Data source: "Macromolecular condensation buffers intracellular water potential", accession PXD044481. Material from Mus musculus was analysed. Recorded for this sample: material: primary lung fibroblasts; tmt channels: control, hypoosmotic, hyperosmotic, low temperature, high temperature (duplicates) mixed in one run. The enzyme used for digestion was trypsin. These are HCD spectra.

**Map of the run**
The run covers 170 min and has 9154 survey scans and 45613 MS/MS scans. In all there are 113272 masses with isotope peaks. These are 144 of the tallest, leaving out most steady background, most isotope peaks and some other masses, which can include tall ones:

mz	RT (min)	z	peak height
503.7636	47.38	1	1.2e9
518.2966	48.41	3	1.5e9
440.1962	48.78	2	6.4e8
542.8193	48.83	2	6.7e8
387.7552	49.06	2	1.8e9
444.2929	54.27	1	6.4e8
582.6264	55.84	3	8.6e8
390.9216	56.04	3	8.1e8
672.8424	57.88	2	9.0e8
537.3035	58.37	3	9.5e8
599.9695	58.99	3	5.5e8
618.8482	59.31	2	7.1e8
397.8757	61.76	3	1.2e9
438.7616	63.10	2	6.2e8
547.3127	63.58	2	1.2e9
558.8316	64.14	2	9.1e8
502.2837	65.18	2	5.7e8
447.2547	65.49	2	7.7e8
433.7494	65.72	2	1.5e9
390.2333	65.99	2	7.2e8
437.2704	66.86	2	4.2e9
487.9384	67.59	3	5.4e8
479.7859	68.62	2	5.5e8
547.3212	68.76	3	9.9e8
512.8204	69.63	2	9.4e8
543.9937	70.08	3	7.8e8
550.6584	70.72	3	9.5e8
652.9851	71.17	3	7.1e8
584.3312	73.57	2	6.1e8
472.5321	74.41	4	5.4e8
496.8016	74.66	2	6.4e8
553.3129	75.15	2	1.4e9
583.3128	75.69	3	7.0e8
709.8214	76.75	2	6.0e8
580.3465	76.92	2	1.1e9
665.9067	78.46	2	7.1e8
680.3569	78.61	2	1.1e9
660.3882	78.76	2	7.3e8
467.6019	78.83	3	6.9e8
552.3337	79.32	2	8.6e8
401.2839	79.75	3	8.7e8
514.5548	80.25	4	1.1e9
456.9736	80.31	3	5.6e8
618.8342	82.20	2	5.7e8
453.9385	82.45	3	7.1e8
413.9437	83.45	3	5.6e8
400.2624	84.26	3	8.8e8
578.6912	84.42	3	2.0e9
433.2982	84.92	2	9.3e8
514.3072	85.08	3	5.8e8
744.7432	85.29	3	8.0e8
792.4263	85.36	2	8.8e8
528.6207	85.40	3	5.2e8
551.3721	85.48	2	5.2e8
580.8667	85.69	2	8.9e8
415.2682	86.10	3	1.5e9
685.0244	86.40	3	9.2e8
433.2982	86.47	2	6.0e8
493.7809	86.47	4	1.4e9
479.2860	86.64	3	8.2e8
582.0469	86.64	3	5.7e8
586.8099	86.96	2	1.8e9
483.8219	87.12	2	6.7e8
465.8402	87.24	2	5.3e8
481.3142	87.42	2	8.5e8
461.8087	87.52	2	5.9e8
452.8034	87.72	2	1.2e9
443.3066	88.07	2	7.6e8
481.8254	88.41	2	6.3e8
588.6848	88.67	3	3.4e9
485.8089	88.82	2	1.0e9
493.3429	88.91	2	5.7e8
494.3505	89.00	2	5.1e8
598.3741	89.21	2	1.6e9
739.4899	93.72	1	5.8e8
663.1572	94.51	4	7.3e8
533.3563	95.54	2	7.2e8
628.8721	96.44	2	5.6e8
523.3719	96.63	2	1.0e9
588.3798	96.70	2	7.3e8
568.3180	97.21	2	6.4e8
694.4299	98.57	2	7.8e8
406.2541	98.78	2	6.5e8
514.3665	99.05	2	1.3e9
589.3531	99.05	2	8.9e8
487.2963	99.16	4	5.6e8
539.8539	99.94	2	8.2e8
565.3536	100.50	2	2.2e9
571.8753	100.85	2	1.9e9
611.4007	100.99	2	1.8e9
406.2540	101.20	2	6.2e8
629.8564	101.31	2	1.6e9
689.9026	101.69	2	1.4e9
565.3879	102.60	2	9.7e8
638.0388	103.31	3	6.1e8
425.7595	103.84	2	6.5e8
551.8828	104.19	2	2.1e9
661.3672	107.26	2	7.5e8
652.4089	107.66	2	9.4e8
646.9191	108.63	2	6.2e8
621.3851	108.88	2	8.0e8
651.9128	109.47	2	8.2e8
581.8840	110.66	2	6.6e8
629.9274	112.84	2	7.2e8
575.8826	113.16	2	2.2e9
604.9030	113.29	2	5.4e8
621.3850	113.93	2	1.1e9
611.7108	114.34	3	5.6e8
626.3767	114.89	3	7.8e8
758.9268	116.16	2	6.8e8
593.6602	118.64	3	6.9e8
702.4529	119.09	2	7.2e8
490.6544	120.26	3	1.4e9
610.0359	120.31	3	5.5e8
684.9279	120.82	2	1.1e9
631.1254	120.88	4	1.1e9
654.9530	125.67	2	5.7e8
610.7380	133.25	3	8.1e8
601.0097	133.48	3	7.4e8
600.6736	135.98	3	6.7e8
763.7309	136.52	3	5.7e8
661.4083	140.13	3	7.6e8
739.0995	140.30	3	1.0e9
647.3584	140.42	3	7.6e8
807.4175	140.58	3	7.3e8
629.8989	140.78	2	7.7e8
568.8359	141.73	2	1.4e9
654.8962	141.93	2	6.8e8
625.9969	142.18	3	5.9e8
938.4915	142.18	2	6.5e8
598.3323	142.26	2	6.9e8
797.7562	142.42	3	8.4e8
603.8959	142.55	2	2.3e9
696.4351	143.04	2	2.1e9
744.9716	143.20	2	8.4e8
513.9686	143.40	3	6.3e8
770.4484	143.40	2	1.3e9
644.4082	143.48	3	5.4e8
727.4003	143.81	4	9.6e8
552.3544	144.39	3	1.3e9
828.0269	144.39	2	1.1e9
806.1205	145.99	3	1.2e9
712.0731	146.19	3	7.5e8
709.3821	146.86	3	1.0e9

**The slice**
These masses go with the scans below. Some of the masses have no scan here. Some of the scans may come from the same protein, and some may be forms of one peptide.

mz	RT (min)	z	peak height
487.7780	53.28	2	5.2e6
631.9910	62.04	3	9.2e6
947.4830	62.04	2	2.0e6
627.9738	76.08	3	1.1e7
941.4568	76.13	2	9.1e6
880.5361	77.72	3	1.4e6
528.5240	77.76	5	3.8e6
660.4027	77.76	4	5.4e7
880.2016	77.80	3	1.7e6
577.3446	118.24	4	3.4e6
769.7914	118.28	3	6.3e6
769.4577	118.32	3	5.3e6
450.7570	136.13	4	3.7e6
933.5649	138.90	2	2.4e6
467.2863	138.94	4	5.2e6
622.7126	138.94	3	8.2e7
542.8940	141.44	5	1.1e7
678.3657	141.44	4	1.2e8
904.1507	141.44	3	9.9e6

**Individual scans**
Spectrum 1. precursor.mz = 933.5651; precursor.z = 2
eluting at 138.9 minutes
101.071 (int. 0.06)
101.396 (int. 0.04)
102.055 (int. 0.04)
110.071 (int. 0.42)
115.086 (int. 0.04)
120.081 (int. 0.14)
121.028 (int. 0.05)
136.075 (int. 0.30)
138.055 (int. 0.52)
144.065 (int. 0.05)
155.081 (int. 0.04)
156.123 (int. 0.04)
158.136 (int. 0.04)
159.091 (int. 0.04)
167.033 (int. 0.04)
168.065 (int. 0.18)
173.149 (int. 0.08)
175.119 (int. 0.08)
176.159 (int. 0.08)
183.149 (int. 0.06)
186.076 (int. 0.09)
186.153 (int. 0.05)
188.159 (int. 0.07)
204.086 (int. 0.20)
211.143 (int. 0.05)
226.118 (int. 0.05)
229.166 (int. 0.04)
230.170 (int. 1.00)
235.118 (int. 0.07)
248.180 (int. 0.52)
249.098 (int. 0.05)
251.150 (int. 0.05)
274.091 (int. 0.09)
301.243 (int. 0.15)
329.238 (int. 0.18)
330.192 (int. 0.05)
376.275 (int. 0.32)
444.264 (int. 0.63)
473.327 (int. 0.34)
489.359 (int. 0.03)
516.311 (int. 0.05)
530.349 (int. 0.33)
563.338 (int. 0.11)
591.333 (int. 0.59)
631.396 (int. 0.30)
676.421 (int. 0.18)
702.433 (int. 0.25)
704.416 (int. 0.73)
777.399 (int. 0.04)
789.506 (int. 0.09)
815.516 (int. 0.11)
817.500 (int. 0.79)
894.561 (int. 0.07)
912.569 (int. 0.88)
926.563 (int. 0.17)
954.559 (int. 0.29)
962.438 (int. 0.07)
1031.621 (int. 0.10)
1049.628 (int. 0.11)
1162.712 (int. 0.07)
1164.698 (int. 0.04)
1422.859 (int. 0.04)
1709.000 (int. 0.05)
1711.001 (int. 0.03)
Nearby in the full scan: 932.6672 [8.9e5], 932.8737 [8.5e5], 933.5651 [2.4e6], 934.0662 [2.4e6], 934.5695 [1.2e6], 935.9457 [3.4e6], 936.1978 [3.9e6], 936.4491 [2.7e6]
Peak labels: 376.275 = y1; 473.327 = y2; 530.349 = y3; 631.396 = y4; 702.433 = y5; 815.516 = y6; 912.569 = y7; 1049.628 = y8; 1162.712 = y9; 1422.859 = y11; 329.238 = b1; 444.264 = b2; 591.333 = b3; 704.416 = b4; 817.500 = b5; 954.559 = b6; 1164.698 = b8; 894.561 = y7-H2O; 1031.621 = y8-H2O; 516.311 = y8-H2O^2; 301.243 = a1; 563.338 = a3; 676.421 = a4; 789.506 = a5; 926.563 = a6; 155.081 = int GP; 183.149 = int PL-CO; 211.143 = int PL; 235.118 = int HP; 251.150 = int LH; 110.071 = immonium H; 120.081 = immonium F; 230.170 = whole tag
Suggested sequence: [+229.1629]-VDFILHPLATGPK[+229.1629], 0.99
Protein: Carboxypeptidase Z (Cpz, Q8R4V4)

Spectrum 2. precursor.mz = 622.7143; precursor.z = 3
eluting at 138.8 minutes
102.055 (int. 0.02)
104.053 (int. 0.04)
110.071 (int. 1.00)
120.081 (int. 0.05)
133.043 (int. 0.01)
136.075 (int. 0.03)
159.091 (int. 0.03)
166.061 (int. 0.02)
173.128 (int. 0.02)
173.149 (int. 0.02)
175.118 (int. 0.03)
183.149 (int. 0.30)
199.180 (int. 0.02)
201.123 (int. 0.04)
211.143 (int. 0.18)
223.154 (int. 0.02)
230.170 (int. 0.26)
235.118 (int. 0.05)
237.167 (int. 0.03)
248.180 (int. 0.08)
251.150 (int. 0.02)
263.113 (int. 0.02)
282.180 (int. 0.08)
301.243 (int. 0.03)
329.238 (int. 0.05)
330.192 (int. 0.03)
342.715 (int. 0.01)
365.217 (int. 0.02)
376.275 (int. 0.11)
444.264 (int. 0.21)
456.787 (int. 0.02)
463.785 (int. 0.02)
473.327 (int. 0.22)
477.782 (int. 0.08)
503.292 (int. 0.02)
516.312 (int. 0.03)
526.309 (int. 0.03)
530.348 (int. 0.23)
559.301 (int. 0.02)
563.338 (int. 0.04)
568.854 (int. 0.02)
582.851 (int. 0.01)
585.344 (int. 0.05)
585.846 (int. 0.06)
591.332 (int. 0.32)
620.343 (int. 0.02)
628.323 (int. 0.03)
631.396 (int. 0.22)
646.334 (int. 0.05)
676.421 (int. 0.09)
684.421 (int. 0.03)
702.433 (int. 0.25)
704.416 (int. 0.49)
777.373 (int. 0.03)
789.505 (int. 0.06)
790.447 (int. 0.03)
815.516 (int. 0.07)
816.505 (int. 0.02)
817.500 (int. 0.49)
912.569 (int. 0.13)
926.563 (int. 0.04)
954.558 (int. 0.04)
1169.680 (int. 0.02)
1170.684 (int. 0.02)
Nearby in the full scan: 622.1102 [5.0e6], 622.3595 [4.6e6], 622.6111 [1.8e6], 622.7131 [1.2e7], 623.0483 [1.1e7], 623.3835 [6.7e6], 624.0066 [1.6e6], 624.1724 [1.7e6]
Same neutral mass as scan 1, at another charge and at about the same time. Recurring here: that scan's b6, y1, y2, y3, y4, y5, y6 and y7.
Peak labels: 376.275 = y1; 473.327 = y2; 237.167 = y2^2; 530.348 = y3; 631.396 = y4; 702.433 = y5; 815.516 = y6; 912.569 = y7; 456.787 = y7^2; 329.238 = b1; 444.264 = b2; 591.332 = b3; 704.416 = b4; 817.500 = b5; 954.558 = b6; 477.782 = b6^2; 526.309 = b7^2; 582.851 = b8^2; 684.421 = y5-H2O; 342.715 = y5-H2O^2; 516.312 = y8-H2O^2; 301.243 = a1; 563.338 = a3; 676.421 = a4; 789.505 = a5; 926.563 = a6; 183.149 = int PL-CO; 211.143 = int PL; 223.154 = int LH-CO; 235.118 = int HP; 251.150 = int LH; 282.180 = int PLA; 110.071 = immonium H; 120.081 = immonium F; 230.170 = whole tag
Suggested sequence: [+229.1629]-VDFILHPLATGPK[+229.1629], 0.99
Protein: Carboxypeptidase Z (Cpz, Q8R4V4)

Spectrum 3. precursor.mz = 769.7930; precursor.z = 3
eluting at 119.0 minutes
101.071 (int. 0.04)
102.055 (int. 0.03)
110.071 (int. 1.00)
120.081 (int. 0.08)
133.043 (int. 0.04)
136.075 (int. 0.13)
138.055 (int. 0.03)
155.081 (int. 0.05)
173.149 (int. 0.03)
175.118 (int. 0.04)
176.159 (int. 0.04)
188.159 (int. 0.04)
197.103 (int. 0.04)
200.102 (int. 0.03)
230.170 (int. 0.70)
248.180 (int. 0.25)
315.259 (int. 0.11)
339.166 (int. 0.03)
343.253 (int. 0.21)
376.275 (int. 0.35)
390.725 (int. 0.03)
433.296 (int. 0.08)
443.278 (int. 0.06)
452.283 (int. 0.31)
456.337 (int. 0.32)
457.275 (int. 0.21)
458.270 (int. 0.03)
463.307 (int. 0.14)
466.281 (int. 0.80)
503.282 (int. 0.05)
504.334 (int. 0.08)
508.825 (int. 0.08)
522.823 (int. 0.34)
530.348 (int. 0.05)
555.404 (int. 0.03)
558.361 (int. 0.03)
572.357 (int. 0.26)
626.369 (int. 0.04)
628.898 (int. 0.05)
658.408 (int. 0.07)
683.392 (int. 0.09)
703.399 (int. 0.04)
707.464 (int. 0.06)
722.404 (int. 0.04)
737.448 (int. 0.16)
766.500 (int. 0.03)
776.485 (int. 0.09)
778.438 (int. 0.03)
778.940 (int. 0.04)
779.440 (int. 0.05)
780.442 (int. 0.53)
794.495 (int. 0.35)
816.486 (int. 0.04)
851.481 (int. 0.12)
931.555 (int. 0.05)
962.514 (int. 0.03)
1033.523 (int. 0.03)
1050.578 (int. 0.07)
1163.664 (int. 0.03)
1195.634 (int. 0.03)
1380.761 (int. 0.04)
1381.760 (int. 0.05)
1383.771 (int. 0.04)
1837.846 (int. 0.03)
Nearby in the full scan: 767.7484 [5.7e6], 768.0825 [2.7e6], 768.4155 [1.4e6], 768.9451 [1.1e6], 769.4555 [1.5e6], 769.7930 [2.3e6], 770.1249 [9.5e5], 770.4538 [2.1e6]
Peak labels: 376.275 = y1; 463.307 = y2; 626.369 = y3; 683.392 = y4; 780.442 = y5; 390.725 = y5^2; 851.481 = y6; 1050.578 = y8; 1163.664 = y9; 343.253 = b1; 456.337 = b2; 707.464 = b5; 794.495 = b6; 931.555 = b7; 466.281 = b7^2; 522.823 = b8^2; 572.357 = b9^2; 628.898 = b10^2; 962.514 = y7-NH3; 776.485 = b6-H2O; 457.275 = b7-H2O^2; 315.259 = a1; 766.500 = a6; 155.081 = int PG; 200.102 = int AQ; 339.166 = int PPGS; 101.071 = immonium Q; 110.071 = immonium H; 136.075 = immonium Y; 230.170 = whole tag
Suggested sequence: [+229.1629]-LLPPGSHIVIAQAPGYSK[+229.1629] as its M+1 isotope, 0.99
Protein: Carboxypeptidase Z (Cpz, Q8R4V4)

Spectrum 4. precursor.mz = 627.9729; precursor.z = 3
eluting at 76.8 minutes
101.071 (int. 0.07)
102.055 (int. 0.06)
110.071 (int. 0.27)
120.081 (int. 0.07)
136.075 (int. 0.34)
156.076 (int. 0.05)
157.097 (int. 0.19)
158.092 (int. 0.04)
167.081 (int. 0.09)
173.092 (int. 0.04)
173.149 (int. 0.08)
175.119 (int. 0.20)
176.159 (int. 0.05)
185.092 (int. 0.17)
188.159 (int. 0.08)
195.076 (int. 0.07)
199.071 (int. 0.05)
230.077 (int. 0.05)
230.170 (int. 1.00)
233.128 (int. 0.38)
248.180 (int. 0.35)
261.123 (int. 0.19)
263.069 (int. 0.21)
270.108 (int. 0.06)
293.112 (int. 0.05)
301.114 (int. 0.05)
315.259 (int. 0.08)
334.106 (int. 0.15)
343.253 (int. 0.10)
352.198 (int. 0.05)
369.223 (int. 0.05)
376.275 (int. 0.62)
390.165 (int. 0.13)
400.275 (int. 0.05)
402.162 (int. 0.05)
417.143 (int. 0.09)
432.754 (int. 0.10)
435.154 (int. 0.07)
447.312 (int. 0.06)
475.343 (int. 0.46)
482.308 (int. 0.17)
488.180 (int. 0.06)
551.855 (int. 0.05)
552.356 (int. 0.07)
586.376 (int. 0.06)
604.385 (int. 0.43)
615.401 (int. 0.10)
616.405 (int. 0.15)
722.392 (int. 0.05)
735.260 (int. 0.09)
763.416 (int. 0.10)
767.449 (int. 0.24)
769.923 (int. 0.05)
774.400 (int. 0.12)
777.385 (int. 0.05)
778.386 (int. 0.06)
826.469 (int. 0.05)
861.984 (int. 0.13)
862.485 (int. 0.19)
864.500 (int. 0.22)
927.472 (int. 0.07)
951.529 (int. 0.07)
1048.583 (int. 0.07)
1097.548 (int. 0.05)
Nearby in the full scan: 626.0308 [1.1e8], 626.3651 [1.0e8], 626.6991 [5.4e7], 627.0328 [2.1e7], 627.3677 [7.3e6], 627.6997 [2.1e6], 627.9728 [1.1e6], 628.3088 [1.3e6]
Peak labels: 376.275 = y1; 475.343 = y2; 604.385 = y3; 767.449 = y4; 864.500 = y5; 432.754 = y5^2; 951.529 = y6; 1048.583 = y7; 263.069 = b2; 334.106 = b3; 435.154 = b4; 735.260 = b7; 586.376 = y3-H2O; 199.071 = b2-CH4SO; 270.108 = b3-CH4SO; 417.143 = b4-H2O; 488.180 = b5-H2O; 301.114 = int AND; 390.165 = int PYE; 402.162 = int TAND; 102.055 = immonium E; 136.075 = immonium Y; 230.170 = whole tag
Suggested sequence: M[+15.9949]DATANDVPSPYEVK[+229.1629], 0.99
Protein: Protein disulfide-isomerase A3 (Pdia3, P27773)

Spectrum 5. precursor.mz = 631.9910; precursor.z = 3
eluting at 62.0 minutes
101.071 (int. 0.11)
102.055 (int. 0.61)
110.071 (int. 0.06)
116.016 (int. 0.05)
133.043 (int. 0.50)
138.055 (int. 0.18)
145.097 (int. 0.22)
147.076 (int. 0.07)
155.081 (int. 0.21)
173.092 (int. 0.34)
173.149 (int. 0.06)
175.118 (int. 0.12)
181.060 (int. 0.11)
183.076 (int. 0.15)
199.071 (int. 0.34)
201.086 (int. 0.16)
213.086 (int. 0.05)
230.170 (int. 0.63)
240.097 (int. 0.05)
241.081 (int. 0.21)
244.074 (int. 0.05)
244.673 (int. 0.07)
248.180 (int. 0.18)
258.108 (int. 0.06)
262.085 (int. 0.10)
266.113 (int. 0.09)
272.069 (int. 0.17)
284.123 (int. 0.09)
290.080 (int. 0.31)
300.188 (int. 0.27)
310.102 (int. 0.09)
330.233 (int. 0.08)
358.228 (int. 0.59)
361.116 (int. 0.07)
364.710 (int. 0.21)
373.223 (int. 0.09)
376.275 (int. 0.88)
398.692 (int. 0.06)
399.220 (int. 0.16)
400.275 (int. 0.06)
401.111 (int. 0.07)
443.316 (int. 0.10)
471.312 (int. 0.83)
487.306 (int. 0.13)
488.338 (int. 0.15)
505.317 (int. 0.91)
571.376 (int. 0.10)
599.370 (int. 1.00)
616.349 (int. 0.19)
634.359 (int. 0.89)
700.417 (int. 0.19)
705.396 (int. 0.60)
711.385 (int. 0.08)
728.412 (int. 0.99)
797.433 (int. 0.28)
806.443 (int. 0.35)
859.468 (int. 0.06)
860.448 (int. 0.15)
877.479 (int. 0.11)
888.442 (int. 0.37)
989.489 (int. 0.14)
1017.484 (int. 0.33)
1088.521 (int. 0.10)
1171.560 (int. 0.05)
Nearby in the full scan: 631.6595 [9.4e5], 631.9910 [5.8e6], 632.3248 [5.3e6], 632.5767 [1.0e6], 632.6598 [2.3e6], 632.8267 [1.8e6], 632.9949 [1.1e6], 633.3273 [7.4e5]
Peak labels: 376.275 = y1; 505.317 = y2; 634.359 = y3; 705.396 = y4; 806.443 = y5; 877.479 = y6; 358.228 = b1; 471.312 = b2; 599.370 = b3; 728.412 = b4; 888.442 = b5; 1017.484 = b6; 1088.521 = b7; 487.306 = y2-H2O; 616.349 = y3-H2O; 859.468 = y6-H2O; 860.448 = y6-NH3; 989.489 = y7-NH3; 711.385 = b4-NH3; 1171.560 = b8-H2O; 330.233 = a1; 443.316 = a2; 571.376 = a3; 700.417 = a4; 145.097 = int AT-CO; 155.081 = int AT-H2O; 173.092 = int AT; 183.076 = int EA-H2O; 201.086 = int EA; 240.097 = int QE-H2O; 258.108 = int QE; 262.085 = int EC[+57.0215]-CO; 272.069 = int EC[+57.0215]-H2O; 290.080 = int EC[+57.0215]; 361.116 = int C[+57.0215]EA; 101.071 = immonium Q; 102.055 = immonium E; 133.043 = immonium C(cam); 230.170 = whole tag
Suggested sequence: [+229.1629]-QLQEC[+57.0215]EATAEEK[+229.1629], 0.99
Protein: Mitotic spindle assembly checkpoint protein MAD1 (Mad1l1, Q9WTX8)

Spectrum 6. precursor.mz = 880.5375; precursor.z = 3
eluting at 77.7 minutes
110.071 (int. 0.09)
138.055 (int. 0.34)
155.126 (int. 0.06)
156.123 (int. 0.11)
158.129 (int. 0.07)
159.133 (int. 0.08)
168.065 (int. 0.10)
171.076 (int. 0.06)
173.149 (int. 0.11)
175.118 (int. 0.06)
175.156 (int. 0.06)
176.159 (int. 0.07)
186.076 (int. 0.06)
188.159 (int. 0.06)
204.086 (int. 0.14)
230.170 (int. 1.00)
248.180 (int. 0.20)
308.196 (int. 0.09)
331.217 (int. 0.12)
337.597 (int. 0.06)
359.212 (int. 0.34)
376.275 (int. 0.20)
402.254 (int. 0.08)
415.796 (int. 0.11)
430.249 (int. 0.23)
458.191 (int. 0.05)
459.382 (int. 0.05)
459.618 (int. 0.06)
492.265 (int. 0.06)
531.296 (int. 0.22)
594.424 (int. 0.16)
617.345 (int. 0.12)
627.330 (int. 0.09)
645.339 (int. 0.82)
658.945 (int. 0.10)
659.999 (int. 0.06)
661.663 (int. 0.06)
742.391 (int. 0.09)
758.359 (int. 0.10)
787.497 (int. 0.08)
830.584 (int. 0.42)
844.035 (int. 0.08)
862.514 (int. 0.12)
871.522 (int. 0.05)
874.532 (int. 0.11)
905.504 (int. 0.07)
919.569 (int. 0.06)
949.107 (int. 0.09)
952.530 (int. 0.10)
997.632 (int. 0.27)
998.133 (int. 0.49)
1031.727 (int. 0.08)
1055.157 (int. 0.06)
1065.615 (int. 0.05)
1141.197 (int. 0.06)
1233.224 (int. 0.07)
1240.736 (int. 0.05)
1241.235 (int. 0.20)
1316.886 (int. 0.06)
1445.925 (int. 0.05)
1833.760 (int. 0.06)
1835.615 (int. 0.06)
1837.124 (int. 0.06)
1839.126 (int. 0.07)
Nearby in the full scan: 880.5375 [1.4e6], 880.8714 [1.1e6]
Peak labels: 376.275 = y1; 830.584 = y3; 415.796 = y3^2; 594.424 = y4^2; 1316.886 = y5; 658.945 = y5^2; 1445.925 = y6; 787.497 = y7^2; 844.035 = y8^2; 949.107 = y10^2; 997.632 = y11^2; 359.212 = b1; 430.249 = b2; 531.296 = b3; 645.339 = b4; 742.391 = b5; 952.530 = b7; 1065.615 = b8; 627.330 = b4-H2O; 331.217 = a1; 402.254 = a2; 617.345 = a4; 874.532 = prec-NH3^3; 308.196 = int PPI; 230.170 = whole tag; 998.133 = y11^2 M+1
Suggested sequence: [+229.1629]-EATNPPIIQEEK[+229.1629]PK[+229.1629]K[+229.1629] as its M+1 isotope, 0.99
Protein: Protein disulfide-isomerase A3 (Pdia3, P27773)

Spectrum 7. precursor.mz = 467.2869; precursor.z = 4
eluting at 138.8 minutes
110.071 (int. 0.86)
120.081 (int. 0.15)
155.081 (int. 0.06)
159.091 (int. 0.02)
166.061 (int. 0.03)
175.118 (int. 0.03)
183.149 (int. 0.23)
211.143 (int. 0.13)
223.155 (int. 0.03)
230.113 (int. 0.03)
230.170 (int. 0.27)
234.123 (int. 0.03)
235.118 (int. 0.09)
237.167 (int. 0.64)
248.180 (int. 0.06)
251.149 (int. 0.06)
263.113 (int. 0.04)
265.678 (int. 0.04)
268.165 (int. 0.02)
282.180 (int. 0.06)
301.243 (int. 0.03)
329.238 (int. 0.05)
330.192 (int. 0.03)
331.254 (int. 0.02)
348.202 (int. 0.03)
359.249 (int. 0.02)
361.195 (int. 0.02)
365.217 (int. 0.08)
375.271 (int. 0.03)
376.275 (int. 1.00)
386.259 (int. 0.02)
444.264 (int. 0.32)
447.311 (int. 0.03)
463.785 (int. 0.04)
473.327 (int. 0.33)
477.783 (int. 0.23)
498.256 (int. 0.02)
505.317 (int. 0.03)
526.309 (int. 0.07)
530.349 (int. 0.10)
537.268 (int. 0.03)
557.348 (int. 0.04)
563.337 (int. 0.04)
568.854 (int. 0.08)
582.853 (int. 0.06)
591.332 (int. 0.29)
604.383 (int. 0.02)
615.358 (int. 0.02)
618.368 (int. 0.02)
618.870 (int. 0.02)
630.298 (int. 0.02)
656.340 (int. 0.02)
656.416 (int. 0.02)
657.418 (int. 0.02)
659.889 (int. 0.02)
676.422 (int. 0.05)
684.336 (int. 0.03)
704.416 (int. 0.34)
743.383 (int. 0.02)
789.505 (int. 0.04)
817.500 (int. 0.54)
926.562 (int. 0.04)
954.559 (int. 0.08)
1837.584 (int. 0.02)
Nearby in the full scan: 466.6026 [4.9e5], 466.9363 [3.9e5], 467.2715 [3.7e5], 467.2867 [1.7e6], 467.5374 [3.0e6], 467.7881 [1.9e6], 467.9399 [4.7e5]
The same neutral mass as scan 2, at another charge and at about the same time. Shared peaks include that scan's b6, b6^2, b7^2, b8^2, y1, y2, y2^2 and y3.
Peak labels: 376.275 = y1; 473.327 = y2; 237.167 = y2^2; 530.349 = y3; 265.678 = y3^2; 329.238 = b1; 444.264 = b2; 591.332 = b3; 704.416 = b4; 817.500 = b5; 954.559 = b6; 477.783 = b6^2; 526.309 = b7^2; 582.853 = b8^2; 618.368 = b9^2; 359.249 = y1-NH3; 659.889 = b10-H2O^2; 301.243 = a1; 563.337 = a3; 676.422 = a4; 789.505 = a5; 926.562 = a6; 155.081 = int GP; 183.149 = int PL-CO; 211.143 = int PL; 223.155 = int LH-CO; 230.113 = int ATG; 235.118 = int HP; 251.149 = int LH; 282.180 = int PLA; 348.202 = int LHP; 110.071 = immonium H; 120.081 = immonium F; 230.170 = whole tag; 618.870 = b9^2 M+1
Suggested sequence: [+229.1629]-VDFILHPLATGPK[+229.1629], 0.99
Protein: Carboxypeptidase Z (Cpz, Q8R4V4)

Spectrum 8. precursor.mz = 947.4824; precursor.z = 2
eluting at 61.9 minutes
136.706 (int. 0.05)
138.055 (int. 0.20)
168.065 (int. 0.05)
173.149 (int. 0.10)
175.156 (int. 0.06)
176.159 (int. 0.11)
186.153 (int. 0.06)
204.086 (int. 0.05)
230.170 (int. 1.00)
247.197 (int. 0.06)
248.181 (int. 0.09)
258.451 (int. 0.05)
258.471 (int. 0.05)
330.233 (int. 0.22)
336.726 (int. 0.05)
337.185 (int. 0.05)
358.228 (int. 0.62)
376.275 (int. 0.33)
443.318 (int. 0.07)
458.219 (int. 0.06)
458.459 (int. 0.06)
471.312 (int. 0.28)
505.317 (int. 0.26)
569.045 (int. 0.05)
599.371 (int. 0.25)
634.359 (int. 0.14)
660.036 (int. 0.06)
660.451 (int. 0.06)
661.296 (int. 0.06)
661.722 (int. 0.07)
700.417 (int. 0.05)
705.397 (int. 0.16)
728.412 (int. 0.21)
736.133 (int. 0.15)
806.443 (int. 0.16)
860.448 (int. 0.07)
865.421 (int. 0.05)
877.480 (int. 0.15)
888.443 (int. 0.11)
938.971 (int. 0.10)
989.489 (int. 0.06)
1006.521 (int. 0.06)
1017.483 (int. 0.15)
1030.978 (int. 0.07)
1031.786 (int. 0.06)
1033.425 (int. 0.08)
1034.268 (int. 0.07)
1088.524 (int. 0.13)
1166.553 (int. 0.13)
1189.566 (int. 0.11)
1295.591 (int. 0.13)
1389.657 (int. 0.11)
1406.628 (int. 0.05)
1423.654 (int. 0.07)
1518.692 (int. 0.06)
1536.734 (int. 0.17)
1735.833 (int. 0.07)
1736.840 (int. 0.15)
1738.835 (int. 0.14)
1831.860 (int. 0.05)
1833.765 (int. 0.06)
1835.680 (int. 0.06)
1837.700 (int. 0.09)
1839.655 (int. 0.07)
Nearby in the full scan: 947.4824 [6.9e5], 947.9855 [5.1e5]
The same neutral mass as scan 5, in a different charge state and at about the same time. Recurring here: that scan's b6, b7, y1, y2, y3, y4, y5 and y6.
Peak labels: 376.275 = y1; 505.317 = y2; 634.359 = y3; 705.397 = y4; 806.443 = y5; 877.480 = y6; 1006.521 = y7; 1166.553 = y8; 1295.591 = y9; 1423.654 = y10; 1536.734 = y11; 358.228 = b1; 471.312 = b2; 599.371 = b3; 728.412 = b4; 888.443 = b5; 1017.483 = b6; 1088.524 = b7; 1189.566 = b8; 1389.657 = b10; 1518.692 = b11; 860.448 = y6-NH3; 989.489 = y7-NH3; 1406.628 = y10-NH3; 330.233 = a1; 443.318 = a2; 700.417 = a4; 938.971 = prec-NH3^2; 230.170 = whole tag
Suggested sequence: [+229.1629]-QLQEC[+57.0215]EATAEEK[+229.1629], 0.99
Protein: Mitotic spindle assembly checkpoint protein MAD1 (Mad1l1, Q9WTX8)

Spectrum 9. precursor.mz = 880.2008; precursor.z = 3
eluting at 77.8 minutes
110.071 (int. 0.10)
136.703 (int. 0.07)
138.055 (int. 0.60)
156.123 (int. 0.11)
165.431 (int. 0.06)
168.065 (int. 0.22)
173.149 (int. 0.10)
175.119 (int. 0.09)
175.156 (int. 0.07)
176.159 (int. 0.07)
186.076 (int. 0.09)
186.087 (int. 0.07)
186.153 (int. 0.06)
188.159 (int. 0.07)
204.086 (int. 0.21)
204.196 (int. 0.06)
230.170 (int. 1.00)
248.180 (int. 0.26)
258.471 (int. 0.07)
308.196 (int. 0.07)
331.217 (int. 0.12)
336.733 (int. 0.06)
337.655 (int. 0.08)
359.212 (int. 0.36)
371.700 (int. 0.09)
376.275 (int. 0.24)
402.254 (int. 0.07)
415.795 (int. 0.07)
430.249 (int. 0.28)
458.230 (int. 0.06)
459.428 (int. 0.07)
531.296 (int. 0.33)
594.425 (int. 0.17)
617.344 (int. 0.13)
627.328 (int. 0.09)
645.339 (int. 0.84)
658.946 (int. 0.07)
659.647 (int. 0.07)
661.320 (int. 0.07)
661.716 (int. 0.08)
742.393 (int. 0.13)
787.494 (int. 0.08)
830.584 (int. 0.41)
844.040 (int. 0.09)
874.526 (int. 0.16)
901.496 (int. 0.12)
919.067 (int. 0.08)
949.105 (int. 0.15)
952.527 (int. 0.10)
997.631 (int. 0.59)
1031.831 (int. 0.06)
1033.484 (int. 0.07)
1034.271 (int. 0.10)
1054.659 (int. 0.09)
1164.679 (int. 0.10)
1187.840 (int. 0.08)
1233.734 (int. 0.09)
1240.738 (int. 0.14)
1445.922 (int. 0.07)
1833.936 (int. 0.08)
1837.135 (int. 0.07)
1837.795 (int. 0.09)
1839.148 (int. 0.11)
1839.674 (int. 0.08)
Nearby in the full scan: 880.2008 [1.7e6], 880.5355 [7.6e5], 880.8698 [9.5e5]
Peak labels: 376.275 = y1; 830.584 = y3; 415.795 = y3^2; 1187.840 = y4; 594.425 = y4^2; 658.946 = y5^2; 1445.922 = y6; 787.494 = y7^2; 844.040 = y8^2; 949.105 = y10^2; 997.631 = y11^2; 1054.659 = y12^2; 359.212 = b1; 430.249 = b2; 531.296 = b3; 645.339 = b4; 742.393 = b5; 952.527 = b7; 627.328 = b4-H2O; 331.217 = a1; 402.254 = a2; 617.344 = a4; 874.526 = prec-NH3^3; 308.196 = int PPI; 230.170 = whole tag
Suggested sequence: [+229.1629]-EATNPPIIQEEK[+229.1629]PK[+229.1629]K[+229.1629], 0.99
Protein: Protein disulfide-isomerase A3 (Pdia3, P27773)

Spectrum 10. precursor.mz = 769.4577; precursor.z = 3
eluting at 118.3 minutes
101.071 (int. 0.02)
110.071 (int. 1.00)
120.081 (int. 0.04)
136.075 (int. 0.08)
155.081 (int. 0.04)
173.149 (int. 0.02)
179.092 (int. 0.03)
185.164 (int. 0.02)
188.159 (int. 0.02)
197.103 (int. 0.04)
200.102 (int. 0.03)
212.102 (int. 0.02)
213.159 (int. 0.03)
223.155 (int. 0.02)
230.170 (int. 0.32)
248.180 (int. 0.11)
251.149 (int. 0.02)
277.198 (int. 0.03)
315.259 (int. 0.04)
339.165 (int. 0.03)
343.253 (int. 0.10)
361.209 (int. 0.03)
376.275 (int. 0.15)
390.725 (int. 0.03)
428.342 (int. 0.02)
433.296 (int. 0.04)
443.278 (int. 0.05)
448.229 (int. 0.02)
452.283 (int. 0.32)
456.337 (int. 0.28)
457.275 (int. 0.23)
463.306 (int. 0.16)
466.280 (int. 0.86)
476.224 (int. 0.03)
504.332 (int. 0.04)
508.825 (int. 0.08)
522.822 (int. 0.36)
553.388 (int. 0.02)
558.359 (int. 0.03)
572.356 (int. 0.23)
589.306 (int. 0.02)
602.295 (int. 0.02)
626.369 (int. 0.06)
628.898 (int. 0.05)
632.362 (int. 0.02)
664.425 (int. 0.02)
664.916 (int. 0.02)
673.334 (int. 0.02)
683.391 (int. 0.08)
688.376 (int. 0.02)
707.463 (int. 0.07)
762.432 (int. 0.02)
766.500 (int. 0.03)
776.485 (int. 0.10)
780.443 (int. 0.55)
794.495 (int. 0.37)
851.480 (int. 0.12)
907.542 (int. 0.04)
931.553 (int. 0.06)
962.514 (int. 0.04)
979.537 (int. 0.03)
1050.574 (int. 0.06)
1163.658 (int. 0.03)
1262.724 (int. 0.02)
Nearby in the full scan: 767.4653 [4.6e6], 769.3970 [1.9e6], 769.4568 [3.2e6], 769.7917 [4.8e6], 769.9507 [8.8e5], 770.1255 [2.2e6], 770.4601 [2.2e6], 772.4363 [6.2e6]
Peak labels: 376.275 = y1; 463.306 = y2; 626.369 = y3; 683.391 = y4; 780.443 = y5; 390.725 = y5^2; 851.480 = y6; 979.537 = y7; 1050.574 = y8; 1163.658 = y9; 1262.724 = y10; 343.253 = b1; 456.337 = b2; 553.388 = b3; 707.463 = b5; 794.495 = b6; 931.553 = b7; 466.280 = b7^2; 522.822 = b8^2; 572.356 = b9^2; 628.898 = b10^2; 223.155 = y2-H2O^2; 762.432 = y5-H2O; 962.514 = y7-NH3; 776.485 = b6-H2O; 457.275 = b7-H2O^2; 315.259 = a1; 428.342 = a2; 766.500 = a6; 155.081 = int PG; 185.164 = int IV-CO; 200.102 = int AQ; 213.159 = int IV; 251.149 = int HI; 339.165 = int PPGS; 476.224 = int PPGSH; 589.306 = int PPGSHI; 101.071 = immonium Q; 110.071 = immonium H; 136.075 = immonium Y; 230.170 = whole tag
Suggested sequence: [+229.1629]-LLPPGSHIVIAQAPGYSK[+229.1629], 0.99
Protein: Carboxypeptidase Z (Cpz, Q8R4V4)

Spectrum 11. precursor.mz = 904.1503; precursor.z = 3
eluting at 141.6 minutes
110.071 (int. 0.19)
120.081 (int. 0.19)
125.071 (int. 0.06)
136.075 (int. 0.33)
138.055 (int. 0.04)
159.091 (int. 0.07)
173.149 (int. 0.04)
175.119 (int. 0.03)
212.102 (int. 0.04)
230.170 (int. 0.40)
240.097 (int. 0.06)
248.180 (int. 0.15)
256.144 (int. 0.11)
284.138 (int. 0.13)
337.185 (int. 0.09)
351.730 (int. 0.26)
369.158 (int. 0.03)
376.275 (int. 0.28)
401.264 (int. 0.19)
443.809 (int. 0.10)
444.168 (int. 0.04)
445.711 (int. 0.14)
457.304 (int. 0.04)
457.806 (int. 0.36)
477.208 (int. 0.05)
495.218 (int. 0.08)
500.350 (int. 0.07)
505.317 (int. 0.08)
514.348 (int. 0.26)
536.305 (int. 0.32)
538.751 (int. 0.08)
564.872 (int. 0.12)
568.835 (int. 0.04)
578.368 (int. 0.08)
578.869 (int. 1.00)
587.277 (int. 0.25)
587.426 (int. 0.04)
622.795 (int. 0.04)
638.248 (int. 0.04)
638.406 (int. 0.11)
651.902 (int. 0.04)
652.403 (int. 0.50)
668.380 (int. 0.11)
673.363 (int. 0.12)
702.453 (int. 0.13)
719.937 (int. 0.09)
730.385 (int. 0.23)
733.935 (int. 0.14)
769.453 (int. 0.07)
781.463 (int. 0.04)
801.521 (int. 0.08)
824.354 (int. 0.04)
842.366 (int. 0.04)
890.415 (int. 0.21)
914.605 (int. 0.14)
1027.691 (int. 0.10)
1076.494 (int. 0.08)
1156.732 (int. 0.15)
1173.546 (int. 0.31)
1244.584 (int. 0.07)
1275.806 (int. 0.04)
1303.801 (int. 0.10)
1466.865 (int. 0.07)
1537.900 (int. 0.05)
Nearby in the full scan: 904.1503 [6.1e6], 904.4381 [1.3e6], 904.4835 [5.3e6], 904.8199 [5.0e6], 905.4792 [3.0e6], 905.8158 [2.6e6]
Peak labels: 376.275 = y1; 536.305 = y2; 673.363 = y3; 337.185 = y3^2; 730.385 = y4; 890.415 = y5; 445.711 = y5^2; 1076.494 = y6; 538.751 = y6^2; 1173.546 = y7; 587.277 = y7^2; 1244.584 = y8; 622.795 = y8^2; 587.426 = b1; 702.453 = b2; 351.730 = b2^2; 801.521 = b3; 401.264 = b3^2; 914.605 = b4; 457.806 = b4^2; 1027.691 = b5; 514.348 = b5^2; 1156.732 = b6; 578.869 = b6^2; 1303.801 = b7; 652.403 = b7^2; 1466.865 = b8; 733.935 = b8^2; 1537.900 = b9; 769.453 = b9^2; 1275.806 = a7; 256.144 = int PW-CO; 284.138 = int PW; 444.168 = int PWC[+57.0215]; 638.248 = int PWC[+57.0215]GH; 110.071 = immonium H; 120.081 = immonium F; 136.075 = immonium Y; 159.091 = immonium W; 230.170 = whole tag
Suggested sequence: [+229.1629]-K[+229.1629]DVLIEFYAPWC[+57.0215]GHC[+57.0215]K[+229.1629], 0.99
Protein: Protein disulfide-isomerase A3 (Pdia3, P27773) (or a close relative)

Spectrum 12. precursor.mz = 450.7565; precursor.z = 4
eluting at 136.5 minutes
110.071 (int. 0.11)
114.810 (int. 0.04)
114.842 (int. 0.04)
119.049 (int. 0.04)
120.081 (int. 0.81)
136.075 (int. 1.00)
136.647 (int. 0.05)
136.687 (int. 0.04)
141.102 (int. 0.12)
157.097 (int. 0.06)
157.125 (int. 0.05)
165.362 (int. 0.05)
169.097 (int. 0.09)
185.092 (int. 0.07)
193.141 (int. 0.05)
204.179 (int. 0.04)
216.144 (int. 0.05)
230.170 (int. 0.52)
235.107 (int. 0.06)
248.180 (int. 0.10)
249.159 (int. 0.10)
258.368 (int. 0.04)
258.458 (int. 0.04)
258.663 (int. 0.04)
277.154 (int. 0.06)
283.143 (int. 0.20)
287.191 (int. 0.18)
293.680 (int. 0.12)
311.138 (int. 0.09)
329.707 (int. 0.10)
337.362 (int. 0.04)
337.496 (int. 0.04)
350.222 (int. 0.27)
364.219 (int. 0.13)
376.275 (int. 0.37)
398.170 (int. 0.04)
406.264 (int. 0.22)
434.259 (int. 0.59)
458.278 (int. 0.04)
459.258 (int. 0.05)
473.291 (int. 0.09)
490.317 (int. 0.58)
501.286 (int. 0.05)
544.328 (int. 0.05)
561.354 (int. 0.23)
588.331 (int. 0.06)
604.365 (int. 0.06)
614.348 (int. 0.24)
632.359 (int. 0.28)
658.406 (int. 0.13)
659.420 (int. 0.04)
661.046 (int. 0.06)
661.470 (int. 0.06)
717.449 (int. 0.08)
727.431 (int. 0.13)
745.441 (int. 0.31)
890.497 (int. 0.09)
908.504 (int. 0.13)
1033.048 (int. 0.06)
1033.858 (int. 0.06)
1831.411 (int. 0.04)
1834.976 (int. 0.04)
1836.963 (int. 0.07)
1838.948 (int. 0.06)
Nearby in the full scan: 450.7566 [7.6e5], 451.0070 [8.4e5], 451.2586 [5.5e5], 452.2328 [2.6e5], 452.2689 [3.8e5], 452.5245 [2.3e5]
Peak labels: 376.275 = y1; 490.317 = y2; 561.354 = y3; 658.406 = y4; 329.707 = y4^2; 287.191 = b1; 434.259 = b2; 632.359 = b4; 745.441 = b5; 908.504 = b6; 473.291 = y2-NH3; 544.328 = y3-NH3; 364.219 = y5-H2O^2; 614.348 = b4-H2O; 727.431 = b5-H2O; 890.497 = b6-H2O; 406.264 = a2; 604.365 = a4; 717.449 = a5; 141.102 = int PA-CO; 157.097 = int SP-CO; 169.097 = int PA; 185.092 = int SP; 235.107 = int FS; 249.159 = int IY-CO; 277.154 = int IY; 283.143 = int YF-CO; 311.138 = int YF; 398.170 = int YFS; 459.258 = int FPTI; 120.081 = immonium F; 136.075 = immonium Y; 230.170 = whole tag
Suggested sequence: [+229.1629]-GFPTIYFSPANK[+229.1629], 0.99
Protein: Protein disulfide-isomerase A3 (Pdia3, P27773)

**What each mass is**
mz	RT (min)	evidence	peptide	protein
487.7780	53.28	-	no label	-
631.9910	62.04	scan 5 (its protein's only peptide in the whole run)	[+229.1629]-QLQEC[+57.0215]EATAEEK[+229.1629]	Mad1l1 (rests on one peptide)
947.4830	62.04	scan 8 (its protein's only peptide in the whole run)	[+229.1629]-QLQEC[+57.0215]EATAEEK[+229.1629]	Mad1l1 (rests on one peptide)
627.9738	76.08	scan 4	M[+15.9949]DATANDVPSPYEVK[+229.1629]	Pdia3
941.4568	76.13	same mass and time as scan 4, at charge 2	M[+15.9949]DATANDVPSPYEVK[+229.1629]	Pdia3
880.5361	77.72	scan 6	[+229.1629]-EATNPPIIQEEK[+229.1629]PK[+229.1629]K[+229.1629] as its M+1 isotope	Pdia3
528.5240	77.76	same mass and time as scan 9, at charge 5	[+229.1629]-EATNPPIIQEEK[+229.1629]PK[+229.1629]K[+229.1629]	Pdia3
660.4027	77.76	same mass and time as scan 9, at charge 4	[+229.1629]-EATNPPIIQEEK[+229.1629]PK[+229.1629]K[+229.1629]	Pdia3
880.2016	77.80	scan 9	[+229.1629]-EATNPPIIQEEK[+229.1629]PK[+229.1629]K[+229.1629]	Pdia3
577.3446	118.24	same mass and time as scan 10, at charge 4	[+229.1629]-LLPPGSHIVIAQAPGYSK[+229.1629]	Cpz
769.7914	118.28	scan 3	[+229.1629]-LLPPGSHIVIAQAPGYSK[+229.1629] as its M+1 isotope	Cpz
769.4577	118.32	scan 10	[+229.1629]-LLPPGSHIVIAQAPGYSK[+229.1629]	Cpz
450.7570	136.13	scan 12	[+229.1629]-GFPTIYFSPANK[+229.1629]	Pdia3
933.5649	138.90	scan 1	[+229.1629]-VDFILHPLATGPK[+229.1629]	Cpz
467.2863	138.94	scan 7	[+229.1629]-VDFILHPLATGPK[+229.1629]	Cpz
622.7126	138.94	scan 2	[+229.1629]-VDFILHPLATGPK[+229.1629]	Cpz
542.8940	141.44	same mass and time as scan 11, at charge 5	[+229.1629]-K[+229.1629]DVLIEFYAPWC[+57.0215]GHC[+57.0215]K[+229.1629]	Pdia3 (or a close relative)
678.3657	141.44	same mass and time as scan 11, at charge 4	[+229.1629]-K[+229.1629]DVLIEFYAPWC[+57.0215]GHC[+57.0215]K[+229.1629]	Pdia3 (or a close relative)
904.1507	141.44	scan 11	[+229.1629]-K[+229.1629]DVLIEFYAPWC[+57.0215]GHC[+57.0215]K[+229.1629]	Pdia3 (or a close relative)

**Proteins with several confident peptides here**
- Scans 1, 2, 3, 7 and 10: 2 peptides of Carboxypeptidase Z (Cpz, Q8R4V4). These scans cover residues 548-565 and 582-594 of its 654 residues.
- Scans 4, 6, 9, 11 and 12: 4 peptides of Protein disulfide-isomerase A3 (Pdia3, P27773). These scans cover residues 395-410, 434-460 and 483-497 of its 505 residues. 1 of the peptides could also come from a close relative.